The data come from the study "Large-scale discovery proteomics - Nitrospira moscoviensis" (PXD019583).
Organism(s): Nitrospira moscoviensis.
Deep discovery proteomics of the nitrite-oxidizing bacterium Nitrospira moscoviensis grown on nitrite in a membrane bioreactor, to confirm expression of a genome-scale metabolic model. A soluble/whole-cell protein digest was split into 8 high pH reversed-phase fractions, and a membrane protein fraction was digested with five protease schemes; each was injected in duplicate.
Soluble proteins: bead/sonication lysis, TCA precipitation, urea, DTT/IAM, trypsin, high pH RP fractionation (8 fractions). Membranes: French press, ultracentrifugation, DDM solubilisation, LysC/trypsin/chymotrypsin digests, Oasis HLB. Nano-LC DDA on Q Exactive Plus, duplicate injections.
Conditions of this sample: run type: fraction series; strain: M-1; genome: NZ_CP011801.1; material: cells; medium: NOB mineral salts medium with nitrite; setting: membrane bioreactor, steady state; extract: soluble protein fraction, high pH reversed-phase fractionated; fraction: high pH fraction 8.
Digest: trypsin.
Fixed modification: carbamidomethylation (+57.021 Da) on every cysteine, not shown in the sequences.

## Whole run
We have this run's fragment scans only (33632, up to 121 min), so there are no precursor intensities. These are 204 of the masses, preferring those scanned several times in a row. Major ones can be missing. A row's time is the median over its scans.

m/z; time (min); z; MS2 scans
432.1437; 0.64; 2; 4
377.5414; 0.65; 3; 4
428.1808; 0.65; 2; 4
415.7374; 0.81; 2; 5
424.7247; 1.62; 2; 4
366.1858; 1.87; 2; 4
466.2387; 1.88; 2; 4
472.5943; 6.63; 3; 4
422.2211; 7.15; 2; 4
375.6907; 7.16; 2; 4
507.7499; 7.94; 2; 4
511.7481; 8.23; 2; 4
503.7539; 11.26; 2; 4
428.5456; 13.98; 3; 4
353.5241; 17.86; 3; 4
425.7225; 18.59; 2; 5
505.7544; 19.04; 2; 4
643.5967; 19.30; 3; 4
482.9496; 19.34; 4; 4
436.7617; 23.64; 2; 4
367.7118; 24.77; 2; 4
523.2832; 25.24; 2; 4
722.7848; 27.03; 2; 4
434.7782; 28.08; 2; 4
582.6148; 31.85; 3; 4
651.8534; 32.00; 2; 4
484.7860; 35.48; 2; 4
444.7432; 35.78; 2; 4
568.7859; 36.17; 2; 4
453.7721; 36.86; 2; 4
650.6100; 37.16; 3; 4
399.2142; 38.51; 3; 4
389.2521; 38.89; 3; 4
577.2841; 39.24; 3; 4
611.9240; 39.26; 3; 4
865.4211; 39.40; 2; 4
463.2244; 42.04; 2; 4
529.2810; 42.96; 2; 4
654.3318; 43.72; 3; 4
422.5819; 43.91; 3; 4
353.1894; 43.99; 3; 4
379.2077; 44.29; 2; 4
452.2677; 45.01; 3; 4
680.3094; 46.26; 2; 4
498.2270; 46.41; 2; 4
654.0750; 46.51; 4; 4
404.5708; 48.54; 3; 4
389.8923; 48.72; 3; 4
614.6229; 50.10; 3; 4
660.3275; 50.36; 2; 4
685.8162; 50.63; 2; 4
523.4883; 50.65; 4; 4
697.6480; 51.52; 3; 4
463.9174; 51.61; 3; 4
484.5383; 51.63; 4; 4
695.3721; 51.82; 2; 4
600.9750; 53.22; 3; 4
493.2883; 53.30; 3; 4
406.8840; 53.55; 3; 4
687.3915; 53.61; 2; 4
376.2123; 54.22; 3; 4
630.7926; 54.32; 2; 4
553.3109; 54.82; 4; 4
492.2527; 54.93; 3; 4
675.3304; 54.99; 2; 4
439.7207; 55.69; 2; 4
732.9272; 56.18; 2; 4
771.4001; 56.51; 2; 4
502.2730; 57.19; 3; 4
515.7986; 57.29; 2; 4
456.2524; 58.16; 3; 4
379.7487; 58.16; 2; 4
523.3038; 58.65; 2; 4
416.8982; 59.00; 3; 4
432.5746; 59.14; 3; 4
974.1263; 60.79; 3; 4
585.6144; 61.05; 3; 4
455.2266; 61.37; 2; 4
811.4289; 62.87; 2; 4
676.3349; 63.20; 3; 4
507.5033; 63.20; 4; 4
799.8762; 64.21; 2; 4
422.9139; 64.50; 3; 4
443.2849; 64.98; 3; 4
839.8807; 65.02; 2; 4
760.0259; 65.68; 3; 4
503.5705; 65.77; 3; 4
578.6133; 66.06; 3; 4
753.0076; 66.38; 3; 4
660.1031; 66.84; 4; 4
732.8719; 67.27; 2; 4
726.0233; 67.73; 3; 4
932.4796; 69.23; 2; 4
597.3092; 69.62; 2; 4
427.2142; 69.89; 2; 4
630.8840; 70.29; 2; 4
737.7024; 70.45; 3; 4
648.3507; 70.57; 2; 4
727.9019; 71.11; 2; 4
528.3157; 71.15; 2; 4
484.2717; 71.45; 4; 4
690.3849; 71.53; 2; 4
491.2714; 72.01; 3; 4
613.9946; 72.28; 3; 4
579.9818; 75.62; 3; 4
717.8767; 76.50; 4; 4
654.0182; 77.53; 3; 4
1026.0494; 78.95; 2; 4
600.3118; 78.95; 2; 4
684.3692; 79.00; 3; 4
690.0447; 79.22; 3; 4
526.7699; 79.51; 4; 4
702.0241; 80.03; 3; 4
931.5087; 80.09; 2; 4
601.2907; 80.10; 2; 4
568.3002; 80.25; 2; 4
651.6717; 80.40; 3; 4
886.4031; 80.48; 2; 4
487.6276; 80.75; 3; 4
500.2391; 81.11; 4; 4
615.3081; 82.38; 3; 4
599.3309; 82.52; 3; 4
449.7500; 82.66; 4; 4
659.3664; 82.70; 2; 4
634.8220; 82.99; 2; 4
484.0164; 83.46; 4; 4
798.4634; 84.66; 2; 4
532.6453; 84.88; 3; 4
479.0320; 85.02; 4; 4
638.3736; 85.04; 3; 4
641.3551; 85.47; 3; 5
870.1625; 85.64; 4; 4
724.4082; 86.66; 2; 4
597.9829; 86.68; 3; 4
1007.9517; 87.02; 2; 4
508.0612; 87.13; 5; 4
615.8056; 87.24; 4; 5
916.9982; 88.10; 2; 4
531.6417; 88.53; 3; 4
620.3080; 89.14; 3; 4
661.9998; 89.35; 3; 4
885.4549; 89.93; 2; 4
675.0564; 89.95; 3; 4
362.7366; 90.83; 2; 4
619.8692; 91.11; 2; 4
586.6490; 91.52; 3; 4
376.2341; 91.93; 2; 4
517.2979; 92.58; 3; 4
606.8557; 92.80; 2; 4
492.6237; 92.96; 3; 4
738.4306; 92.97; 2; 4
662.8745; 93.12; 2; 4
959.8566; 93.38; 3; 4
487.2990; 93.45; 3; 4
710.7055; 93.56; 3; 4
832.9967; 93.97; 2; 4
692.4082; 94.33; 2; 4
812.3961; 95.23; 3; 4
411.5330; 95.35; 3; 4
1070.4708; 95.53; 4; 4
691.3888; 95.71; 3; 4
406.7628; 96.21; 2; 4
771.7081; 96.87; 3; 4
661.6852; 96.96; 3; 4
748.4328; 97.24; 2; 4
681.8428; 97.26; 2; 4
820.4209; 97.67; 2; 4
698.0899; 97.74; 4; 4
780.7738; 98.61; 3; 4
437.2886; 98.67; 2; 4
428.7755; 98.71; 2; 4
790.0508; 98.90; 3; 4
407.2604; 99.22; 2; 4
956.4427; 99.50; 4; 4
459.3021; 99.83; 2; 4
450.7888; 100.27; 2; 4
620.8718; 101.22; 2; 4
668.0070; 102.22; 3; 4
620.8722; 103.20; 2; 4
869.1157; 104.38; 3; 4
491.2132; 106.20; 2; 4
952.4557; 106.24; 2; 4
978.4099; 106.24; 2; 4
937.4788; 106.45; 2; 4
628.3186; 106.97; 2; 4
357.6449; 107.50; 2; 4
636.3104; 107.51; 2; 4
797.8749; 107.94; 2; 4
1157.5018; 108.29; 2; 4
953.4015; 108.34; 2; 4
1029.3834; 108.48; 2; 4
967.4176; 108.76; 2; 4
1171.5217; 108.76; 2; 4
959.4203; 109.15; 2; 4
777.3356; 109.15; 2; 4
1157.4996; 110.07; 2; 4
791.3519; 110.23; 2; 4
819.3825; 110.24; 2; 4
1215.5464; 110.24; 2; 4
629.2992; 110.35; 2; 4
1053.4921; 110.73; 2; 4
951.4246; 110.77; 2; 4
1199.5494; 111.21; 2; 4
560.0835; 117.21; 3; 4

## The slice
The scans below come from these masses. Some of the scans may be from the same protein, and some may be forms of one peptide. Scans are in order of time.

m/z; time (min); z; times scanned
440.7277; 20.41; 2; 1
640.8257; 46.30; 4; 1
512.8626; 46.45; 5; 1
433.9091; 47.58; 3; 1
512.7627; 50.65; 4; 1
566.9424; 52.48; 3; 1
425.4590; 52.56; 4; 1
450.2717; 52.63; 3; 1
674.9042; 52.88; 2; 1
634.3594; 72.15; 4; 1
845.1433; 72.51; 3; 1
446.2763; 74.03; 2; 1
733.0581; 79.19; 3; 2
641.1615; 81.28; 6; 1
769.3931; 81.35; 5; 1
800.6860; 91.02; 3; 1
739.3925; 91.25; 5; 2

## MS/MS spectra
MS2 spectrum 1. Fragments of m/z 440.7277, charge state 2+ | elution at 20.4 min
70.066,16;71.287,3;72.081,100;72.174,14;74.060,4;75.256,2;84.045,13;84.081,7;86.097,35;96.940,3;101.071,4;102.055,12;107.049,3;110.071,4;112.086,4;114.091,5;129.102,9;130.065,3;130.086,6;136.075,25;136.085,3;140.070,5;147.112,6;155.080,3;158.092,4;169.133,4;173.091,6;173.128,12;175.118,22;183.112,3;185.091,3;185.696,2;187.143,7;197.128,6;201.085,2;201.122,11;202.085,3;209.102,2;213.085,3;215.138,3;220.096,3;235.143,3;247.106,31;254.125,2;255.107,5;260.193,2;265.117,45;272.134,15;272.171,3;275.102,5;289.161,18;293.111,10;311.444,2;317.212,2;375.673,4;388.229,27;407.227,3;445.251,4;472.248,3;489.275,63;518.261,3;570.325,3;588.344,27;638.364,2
Annotated peaks:
72.081  V immonium
74.060  T immonium
84.045  E-H2O immonium
102.055  a(1)
112.086  R-NH3 immonium
136.075  Y immonium
158.092  y(1)-NH3
173.128  internal VT-CO
175.118  y(1)
183.112  internal VT-H2O
201.122  internal VT
265.117  a(2)
272.134  y(2)-NH3
275.102  b(2)-H2O
289.161  y(2)
293.111  b(2)
388.229  y(3)
472.248  y(4)-NH3
489.275  y(4)
588.344  y(5)
Matches:
* EYVTVNR | 99%

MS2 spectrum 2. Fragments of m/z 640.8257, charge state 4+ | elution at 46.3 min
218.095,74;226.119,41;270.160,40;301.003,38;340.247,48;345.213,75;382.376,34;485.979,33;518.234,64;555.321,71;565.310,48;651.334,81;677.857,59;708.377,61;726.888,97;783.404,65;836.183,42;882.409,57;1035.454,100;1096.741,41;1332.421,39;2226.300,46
Annotated peaks:
345.213  y(3)
565.310  y(10) 2+
677.857  y(12) 2+
783.404  y(15) 2+
882.409  b(8)
Matches:
* NEVHPFASIGGPPQHLGYKGEPTK | 60%

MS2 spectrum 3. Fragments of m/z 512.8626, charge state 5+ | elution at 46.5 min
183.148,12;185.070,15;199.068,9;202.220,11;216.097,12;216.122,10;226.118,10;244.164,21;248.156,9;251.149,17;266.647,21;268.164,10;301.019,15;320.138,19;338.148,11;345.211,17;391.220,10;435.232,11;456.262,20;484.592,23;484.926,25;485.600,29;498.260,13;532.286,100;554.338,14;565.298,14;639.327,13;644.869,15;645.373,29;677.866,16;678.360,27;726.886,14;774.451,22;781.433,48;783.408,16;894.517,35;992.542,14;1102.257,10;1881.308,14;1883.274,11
Annotated peaks:
216.097  a(2)
248.156  y(2)
345.211  y(3)
484.592  y(13) 3+
484.926  y(13) 3+ 13C
498.260  b(9) 2+
565.298  y(10) 2+
677.866  y(12) 2+
783.408  y(15) 2+
992.542  y(9)
Matches:
* NEVHPFASIGGPPQHLGYKGEPTK | 90%
Probably mixed in: VVRPSGQGLLPPYR, charge 3, m/z 513.63; its peaks: y(3) 435.232, y(4) 532.286, y(5) 645.373, b(8) 781.433, b(9) 894.517

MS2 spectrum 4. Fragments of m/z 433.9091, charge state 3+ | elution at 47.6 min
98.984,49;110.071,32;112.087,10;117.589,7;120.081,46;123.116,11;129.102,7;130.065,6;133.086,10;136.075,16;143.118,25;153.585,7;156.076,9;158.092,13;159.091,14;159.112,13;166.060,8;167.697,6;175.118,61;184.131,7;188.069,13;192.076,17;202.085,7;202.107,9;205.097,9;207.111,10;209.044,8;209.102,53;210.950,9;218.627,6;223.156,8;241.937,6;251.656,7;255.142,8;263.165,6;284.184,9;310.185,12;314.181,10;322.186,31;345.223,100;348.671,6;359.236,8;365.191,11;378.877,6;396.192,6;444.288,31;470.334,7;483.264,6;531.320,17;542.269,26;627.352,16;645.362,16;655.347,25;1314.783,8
Annotated peaks:
110.071  H immonium
112.087  R-NH3 immonium
136.075  Y immonium
158.092  y(1)-NH3
175.118  y(1)
209.102  b(2)
314.181  y(6)-H2O 2+
322.186  b(3)
345.223  y(3)
444.288  y(4)
531.320  y(5)
542.269  b(5)
627.352  y(6)-H2O
645.362  y(6)
655.347  b(6)
Matches:
* AHLYGLNSVGLR | 99%

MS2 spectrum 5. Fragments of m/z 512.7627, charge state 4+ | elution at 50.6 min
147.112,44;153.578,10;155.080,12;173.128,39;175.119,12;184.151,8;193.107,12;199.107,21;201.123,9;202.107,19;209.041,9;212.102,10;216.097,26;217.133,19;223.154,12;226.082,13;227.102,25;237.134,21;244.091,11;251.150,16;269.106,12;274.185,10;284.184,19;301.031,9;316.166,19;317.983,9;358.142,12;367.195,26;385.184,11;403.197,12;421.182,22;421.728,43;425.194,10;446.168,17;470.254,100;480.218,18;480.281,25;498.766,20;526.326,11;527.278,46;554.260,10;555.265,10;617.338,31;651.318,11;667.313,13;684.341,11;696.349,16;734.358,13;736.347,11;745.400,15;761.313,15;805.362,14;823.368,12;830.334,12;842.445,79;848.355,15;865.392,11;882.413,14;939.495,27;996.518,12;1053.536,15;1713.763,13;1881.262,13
Compared with scan 3, this peptide measures about 512.25 Da lighter. Shifted by that mass, divided by the ion's charge: that scan's y(9) to 480.281 (y(4) here), y(12) 2+ to 421.728 (y(7) 2+ here), y(15) 2+ to 527.278 (y(10) 2+ here).
Annotated peaks:
147.112  y(1)
155.080  internal GP
173.128  internal SI-CO
201.123  internal SI
212.102  internal GGP
216.097  a(2)
223.154  internal HL-CO
226.082  b(2)-H2O
237.134  internal VH
244.091  b(2)
251.150  internal HL
316.166  internal PFA
367.195  y(3)
403.197  internal PFAS
421.728  y(7) 2+
470.254  y(8) 2+
480.218  b(4)
480.281  y(4)
498.766  y(9) 2+
527.278  y(10) 2+
555.265  b(11) 2+
617.338  y(5)
696.349  internal PQHLGY
745.400  y(6)
842.445  y(7)
865.392  b(8)-NH3
882.413  b(8)
939.495  y(8)
996.518  y(9)
1053.536  y(10)
Matches:
* NEVHPFASIGGPPQHLGYK | 99%

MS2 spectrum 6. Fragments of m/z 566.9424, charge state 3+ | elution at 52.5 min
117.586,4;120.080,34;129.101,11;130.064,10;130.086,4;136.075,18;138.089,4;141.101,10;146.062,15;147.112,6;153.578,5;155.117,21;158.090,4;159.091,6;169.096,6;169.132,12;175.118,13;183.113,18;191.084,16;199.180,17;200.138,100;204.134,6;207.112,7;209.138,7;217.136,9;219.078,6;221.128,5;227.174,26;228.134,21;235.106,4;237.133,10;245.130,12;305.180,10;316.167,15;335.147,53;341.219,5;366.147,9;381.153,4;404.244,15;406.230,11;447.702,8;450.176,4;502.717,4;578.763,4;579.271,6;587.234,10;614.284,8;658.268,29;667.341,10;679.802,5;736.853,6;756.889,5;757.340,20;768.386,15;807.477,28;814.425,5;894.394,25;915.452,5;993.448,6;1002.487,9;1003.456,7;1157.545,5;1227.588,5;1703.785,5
Annotated peaks:
136.075  Y immonium
158.090  y(1)-NH3
175.118  y(1)
199.180  internal IL-CO
200.138  a(2)
207.112  internal AY-CO
209.138  internal VH-CO
217.136  internal LM-CO
227.174  internal IL
228.134  b(2)
235.106  internal AY
237.133  internal VH
245.130  internal LM
316.167  internal LMA
335.147  y(2)
341.219  b(3)
366.147  internal MAY
447.702  y(7) 2+
450.176  y(3)
578.763  y(9) 2+
579.271  y(9) 2+ 13C
587.234  y(4)
614.284  y(10) 2+
658.268  y(5)
679.802  y(11) 2+
757.340  y(6)
894.394  y(7)
993.448  y(8)
Matches:
* NILMAYVHVAHDCR | 99%

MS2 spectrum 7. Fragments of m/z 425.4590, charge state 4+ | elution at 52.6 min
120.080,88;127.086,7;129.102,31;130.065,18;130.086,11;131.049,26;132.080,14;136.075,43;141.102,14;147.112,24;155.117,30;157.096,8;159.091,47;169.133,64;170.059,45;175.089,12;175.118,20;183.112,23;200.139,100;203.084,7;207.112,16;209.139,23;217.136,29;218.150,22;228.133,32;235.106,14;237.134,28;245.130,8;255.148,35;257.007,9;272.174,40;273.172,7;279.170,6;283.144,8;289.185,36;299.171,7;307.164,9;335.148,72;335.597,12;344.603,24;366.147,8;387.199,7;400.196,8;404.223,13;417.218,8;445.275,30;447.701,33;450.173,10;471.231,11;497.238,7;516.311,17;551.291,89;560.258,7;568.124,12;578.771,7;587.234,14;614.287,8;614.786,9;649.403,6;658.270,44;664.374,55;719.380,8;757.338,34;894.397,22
Same neutral mass as scan 6, at another charge and at about the same time. The peaks in common include scan 6's y(3), y(4), y(5), y(6), y(7), y(7) 2+, y(9) 2+ and y(10) 2+.
Annotated peaks:
136.075  Y immonium
175.118  y(1)
200.139  a(2)
228.133  b(2)
335.148  y(2)
366.147  internal MAY
400.196  internal YVH
417.218  b(11) 3+
447.701  y(7) 2+
450.173  y(3)
471.231  internal AYVH
497.238  y(8) 2+
578.771  y(9) 2+
587.234  y(4)
614.287  y(10) 2+
614.786  y(10) 2+ 13C
658.270  y(5)
757.338  y(6)
894.397  y(7)
Matches:
* NILMAYVHVAHDCR | 99%

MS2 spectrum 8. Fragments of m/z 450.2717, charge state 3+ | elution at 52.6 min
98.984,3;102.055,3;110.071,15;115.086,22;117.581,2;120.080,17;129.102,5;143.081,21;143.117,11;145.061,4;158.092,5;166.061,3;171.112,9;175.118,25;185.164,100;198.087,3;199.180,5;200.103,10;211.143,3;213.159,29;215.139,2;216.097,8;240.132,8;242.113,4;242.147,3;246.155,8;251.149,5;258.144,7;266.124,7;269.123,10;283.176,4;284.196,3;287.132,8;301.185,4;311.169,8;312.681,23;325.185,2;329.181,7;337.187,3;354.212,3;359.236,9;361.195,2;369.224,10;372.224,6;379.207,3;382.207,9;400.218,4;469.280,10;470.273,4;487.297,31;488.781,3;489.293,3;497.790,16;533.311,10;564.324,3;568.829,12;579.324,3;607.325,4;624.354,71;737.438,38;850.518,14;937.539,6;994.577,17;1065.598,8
Annotated peaks:
110.071  H immonium
115.086  internal AA-CO
143.081  internal AA
143.117  internal VA-CO
145.061  internal GS
158.092  y(1)-NH3
171.112  internal VA
175.118  y(1)
185.164  a(2)
198.087  internal AGS-H2O
200.103  internal AAG
213.159  b(2)
216.097  internal AGS
240.132  internal GSL-H2O
242.147  internal QL
246.155  y(2)
251.149  internal IH
258.144  internal GSL
266.124  internal HQ
284.196  b(3)
287.132  internal AAGS
312.681  y(5) 2+
329.181  internal AGSL
359.236  y(3)
369.224  y(6) 2+
379.207  internal IHQ
469.280  y(8) 2+
470.273  y(4)-NH3
487.297  y(4)
488.781  y(9)-H2O 2+
497.790  y(9) 2+
533.311  y(10) 2+
568.829  y(11) 2+
607.325  y(5)-NH3
624.354  y(5)
737.438  y(6)
850.518  y(7)
994.577  y(9)
Matches:
* IVAAGSLIHQLAR | 99%

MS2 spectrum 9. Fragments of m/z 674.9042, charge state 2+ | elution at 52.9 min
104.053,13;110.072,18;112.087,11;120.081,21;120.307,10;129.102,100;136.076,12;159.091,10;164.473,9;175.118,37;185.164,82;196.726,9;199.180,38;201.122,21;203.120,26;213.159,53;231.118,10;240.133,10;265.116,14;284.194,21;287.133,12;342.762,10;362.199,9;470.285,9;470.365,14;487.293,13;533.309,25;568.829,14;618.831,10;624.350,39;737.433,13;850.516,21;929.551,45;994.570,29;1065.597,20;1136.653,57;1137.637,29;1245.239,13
Same neutral mass as scan 8, at another charge and at about the same time. Recurring here: that scan's y(1), y(4), y(5), y(6), y(7), y(9), y(10) 2+ and y(11) 2+.
Annotated peaks:
110.072  H immonium
112.087  R-NH3 immonium
175.118  y(1)
185.164  a(2)
201.122  internal SL
213.159  b(2)
284.194  b(3)
287.133  internal AAGS
487.293  y(4)
533.309  y(10) 2+
568.829  y(11) 2+
624.350  y(5)
737.433  y(6)
850.516  y(7)
994.570  y(9)
1065.597  y(10)
1136.653  y(11)
Matches:
* IVAAGSLIHQLAR | 99%

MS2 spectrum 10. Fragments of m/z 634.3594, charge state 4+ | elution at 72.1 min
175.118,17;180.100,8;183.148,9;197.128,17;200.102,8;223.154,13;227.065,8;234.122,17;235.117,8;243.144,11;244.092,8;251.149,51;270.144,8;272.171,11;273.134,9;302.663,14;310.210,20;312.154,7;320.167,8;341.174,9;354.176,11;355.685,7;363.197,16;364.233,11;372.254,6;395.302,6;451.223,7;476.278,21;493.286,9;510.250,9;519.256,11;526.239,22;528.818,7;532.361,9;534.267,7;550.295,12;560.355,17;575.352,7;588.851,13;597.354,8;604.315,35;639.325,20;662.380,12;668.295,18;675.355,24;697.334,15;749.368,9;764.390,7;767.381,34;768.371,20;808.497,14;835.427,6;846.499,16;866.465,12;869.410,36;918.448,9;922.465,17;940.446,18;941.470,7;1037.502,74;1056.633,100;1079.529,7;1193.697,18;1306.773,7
Annotated peaks:
175.118  y(1)
223.154  a(2)
251.149  b(2)
302.663  b(6) 2+
310.210  internal PVL
312.154  internal DPV
354.176  internal PAGQ
363.197  y(3)
364.233  internal LLH
476.278  y(4)
528.818  y(10) 2+
560.355  internal PVLLH
575.352  y(5)
597.354  y(11) 2+
604.315  b(6)
662.380  y(6)
675.355  b(7)
808.497  y(15) 2+
846.499  y(8)
918.448  b(9)
1056.633  y(10)
1193.697  y(11)
1306.773  y(12)
Matches:
* LHPAGQAQDPVLLHPIALSVITSR isolated at M+1 | 99%

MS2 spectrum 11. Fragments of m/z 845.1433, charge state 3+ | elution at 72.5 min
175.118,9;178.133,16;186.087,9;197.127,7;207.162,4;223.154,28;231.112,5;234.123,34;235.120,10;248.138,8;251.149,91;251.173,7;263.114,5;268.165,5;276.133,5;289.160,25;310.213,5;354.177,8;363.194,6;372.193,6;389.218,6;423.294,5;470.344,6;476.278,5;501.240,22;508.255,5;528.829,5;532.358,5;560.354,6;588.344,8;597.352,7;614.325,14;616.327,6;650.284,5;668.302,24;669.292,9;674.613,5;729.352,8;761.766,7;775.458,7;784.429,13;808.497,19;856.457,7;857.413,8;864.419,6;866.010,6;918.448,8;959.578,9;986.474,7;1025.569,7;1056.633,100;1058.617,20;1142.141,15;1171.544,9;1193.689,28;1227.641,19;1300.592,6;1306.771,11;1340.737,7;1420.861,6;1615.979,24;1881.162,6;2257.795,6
Annotated peaks:
175.118  y(1)
186.087  internal GQ
197.127  internal PV
223.154  a(2)
251.149  b(2)
310.213  internal PVL
354.177  internal PAGQ
363.194  y(3)
423.294  internal PVLL
476.278  y(4)
508.255  b(10) 2+
528.829  y(10) 2+
560.354  internal PVLLH
588.344  y(11)-H2O 2+
597.352  y(11) 2+
614.325  b(12) 2+
761.766  y(22) 3+
775.458  y(7)
808.497  y(15) 2+
866.010  y(16) 2+
918.448  b(9)
959.578  y(9)
1056.633  y(10)
1142.141  y(22) 2+
1193.689  y(11)
1227.641  b(12)
1306.771  y(12)
1340.737  b(13)
1615.979  y(15)
Matches:
* LHPAGQAQDPVLLHPIALSVITSR | 99%

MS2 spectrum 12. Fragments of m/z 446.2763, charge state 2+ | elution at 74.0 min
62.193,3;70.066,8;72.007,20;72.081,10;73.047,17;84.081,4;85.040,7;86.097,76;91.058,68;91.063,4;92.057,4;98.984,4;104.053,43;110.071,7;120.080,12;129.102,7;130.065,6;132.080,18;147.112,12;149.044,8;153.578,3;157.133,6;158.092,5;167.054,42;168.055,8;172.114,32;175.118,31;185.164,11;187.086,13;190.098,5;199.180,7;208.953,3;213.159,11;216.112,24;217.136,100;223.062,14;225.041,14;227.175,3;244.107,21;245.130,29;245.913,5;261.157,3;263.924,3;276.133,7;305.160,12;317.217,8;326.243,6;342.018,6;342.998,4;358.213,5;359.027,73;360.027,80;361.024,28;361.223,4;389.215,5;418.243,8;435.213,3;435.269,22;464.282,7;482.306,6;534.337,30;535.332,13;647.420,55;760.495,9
Annotated peaks:
72.081  V immonium
86.097  L/I immonium
104.053  M immonium
120.080  F immonium
158.092  y(1)-NH3
175.118  y(1)
217.136  a(2)
245.130  b(2)
305.160  y(2)-NH3
326.243  internal LLV
358.213  b(3)
418.243  y(3)-NH3
435.269  y(3)
534.337  y(4)
647.420  y(5)
Matches:
* MLLVIFR | 99%

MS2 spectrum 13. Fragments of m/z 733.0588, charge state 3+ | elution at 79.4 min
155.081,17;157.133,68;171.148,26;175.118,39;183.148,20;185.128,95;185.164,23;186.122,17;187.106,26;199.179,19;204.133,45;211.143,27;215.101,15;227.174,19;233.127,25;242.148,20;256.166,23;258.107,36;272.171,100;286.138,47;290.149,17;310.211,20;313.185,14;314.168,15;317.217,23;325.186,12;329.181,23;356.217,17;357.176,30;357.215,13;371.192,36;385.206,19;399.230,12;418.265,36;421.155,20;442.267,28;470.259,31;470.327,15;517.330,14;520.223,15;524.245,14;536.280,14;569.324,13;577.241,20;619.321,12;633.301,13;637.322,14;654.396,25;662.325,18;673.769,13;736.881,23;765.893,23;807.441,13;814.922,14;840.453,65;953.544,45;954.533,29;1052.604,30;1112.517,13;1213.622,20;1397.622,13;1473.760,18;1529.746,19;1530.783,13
Annotated peaks:
157.133  a(2)
185.128  b(2)
186.122  y(2)-H2O
187.106  y(2)-NH3
204.133  y(2)
256.166  b(3)
258.107  internal AAD
286.138  internal ADV
314.168  internal DVV
317.217  y(3)
357.176  internal AADV
371.192  b(4)
385.206  internal ADVV
418.265  y(4)
421.155  internal PYC
442.267  a(5)
470.259  b(5)
517.330  y(5)
520.223  internal PYCV
569.324  b(6)
633.301  internal PYCVI
654.396  y(6)
736.881  y(13) 2+
814.922  y(15) 2+
840.453  y(8)
953.544  y(9)
1052.604  y(10)
Matches:
* LAADVVVGPYCVIGEHVTIGK | 99%

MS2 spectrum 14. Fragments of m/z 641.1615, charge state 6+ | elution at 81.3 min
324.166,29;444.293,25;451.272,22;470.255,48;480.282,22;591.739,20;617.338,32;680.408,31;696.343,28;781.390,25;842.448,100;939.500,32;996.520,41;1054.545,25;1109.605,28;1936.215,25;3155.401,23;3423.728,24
Annotated peaks:
324.166  internal SHV
470.255  y(8) 2+
480.282  y(4)
617.338  y(5)
696.343  internal PQHLGY
842.448  y(7)
939.500  y(8)
996.520  y(9)
Matches:
* LLSHVSIDGWTELGERNEVHPFASIGGPPQHLGYK isolated at M+1 | 55%

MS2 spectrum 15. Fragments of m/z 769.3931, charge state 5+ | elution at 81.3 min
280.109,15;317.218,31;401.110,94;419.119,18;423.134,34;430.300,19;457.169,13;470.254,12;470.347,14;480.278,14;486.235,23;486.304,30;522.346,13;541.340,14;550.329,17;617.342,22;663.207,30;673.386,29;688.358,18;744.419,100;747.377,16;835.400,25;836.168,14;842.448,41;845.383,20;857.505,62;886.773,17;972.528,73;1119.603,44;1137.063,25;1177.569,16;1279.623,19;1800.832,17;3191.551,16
Annotated peaks:
470.254  y(8) 2+
480.278  y(4)
550.329  b(5)
617.342  y(5)
842.448  y(7)
1137.063  b(20) 2+
Matches:
* LLSHVSIDGWTELGERNEVHPFASIGGPPQHLGYK isolated at M+2 | 60%

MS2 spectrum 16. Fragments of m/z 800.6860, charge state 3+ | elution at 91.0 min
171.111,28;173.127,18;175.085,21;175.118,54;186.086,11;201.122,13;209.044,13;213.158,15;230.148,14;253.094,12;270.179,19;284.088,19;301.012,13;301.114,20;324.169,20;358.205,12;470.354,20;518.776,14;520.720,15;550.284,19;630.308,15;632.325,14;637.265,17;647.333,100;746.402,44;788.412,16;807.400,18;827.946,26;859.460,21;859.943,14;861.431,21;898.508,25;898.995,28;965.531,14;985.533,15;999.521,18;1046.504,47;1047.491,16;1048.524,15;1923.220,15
Annotated peaks:
175.118  y(1)
301.114  internal GQD
324.169  y(5) 2+
550.284  y(4)
630.308  y(5)-NH3
637.265  b(6)
647.333  y(5)
746.402  y(6)
861.431  y(7)
1046.504  y(9)
Matches:
* VGDYAMVGGCCAIGQDVPPFMR | 90%

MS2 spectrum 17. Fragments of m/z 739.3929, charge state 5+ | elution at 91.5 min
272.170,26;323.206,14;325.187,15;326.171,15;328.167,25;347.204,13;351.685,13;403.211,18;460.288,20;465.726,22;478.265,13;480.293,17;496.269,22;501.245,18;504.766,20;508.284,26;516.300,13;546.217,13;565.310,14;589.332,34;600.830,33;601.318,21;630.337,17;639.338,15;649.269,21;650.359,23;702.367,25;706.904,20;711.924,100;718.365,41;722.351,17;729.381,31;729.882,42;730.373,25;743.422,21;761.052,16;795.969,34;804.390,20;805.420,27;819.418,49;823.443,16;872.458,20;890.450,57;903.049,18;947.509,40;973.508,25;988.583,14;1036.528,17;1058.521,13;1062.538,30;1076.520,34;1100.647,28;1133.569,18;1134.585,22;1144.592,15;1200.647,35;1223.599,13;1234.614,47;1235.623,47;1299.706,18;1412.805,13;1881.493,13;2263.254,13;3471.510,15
Annotated peaks:
351.685  y(5) 2+
478.265  y(8)-H2O 2+
480.293  a(5)
504.766  b(10) 2+
508.284  b(5)
565.310  y(4)
600.830  y(11) 2+
650.359  y(12) 2+
702.367  y(5)
706.904  y(13) 2+
823.443  b(8)
872.458  y(7)
973.508  y(8)
1036.528  b(21) 2+
1062.538  b(11)-NH3
1134.585  y(21)-NH3 2+
1200.647  y(11)
1299.706  y(12)
1412.805  y(13)
Matches:
* LGSHLIMANAASLAGHIEIGDHAIVGGLTGIHQYVR isolated at M+1 | 90%

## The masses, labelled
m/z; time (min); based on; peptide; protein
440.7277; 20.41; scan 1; EYVTVNR; lpxA
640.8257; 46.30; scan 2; NEVHPFASIGGPPQHLGYKGEPTK (uncertain); lpxA, if the peptide is right
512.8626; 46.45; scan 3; NEVHPFASIGGPPQHLGYKGEPTK; lpxA
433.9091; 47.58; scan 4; AHLYGLNSVGLR; lpxA
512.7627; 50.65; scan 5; NEVHPFASIGGPPQHLGYK; lpxA
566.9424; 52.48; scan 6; NILMAYVHVAHDCR; lpxA
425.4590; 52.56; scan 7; NILMAYVHVAHDCR; lpxA
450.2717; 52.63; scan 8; IVAAGSLIHQLAR; HEAT repeat domain-containing protein (A0A0K2GAI1)
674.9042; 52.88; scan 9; IVAAGSLIHQLAR; HEAT repeat domain-containing protein (A0A0K2GAI1)
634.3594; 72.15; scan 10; LHPAGQAQDPVLLHPIALSVITSR isolated at M+1; HEAT repeat domain-containing protein (A0A0K2GAI1)
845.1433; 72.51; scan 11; LHPAGQAQDPVLLHPIALSVITSR; HEAT repeat domain-containing protein (A0A0K2GAI1)
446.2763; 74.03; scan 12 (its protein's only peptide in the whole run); MLLVIFR; Nitrogen regulatory protein P-II (A0A0K2GD98) (rests on one peptide)
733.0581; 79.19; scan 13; LAADVVVGPYCVIGEHVTIGK; lpxA
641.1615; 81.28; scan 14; LLSHVSIDGWTELGERNEVHPFASIGGPPQHLGYK isolated at M+1 (uncertain); lpxA, if the peptide is right
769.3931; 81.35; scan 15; LLSHVSIDGWTELGERNEVHPFASIGGPPQHLGYK isolated at M+2 (uncertain); lpxA, if the peptide is right
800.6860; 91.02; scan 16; VGDYAMVGGCCAIGQDVPPFMR; lpxA
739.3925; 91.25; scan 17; LGSHLIMANAASLAGHIEIGDHAIVGGLTGIHQYVR isolated at M+1; lpxA

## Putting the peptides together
- Scans 1, 3, 4, 5, 6, 7, 13, 16 and 17: 8 peptides of Acyl-[acyl-carrier-protein]--UDP-N-acetylglucosamine O-acyltransferase (lpxA, A0A0K2GG54). These scans cover residues 15-35, 55-78, 89-95, 110-181 and 188-199 of its 270 residues. Scans 2, 14 and 15 may belong here too.
- Scans 8, 9, 10 and 11: 2 peptides of HEAT repeat domain-containing protein (NITMOv2_1181, A0A0K2GAI1). These scans cover residues 89-112 and 431-443 of its 453 residues.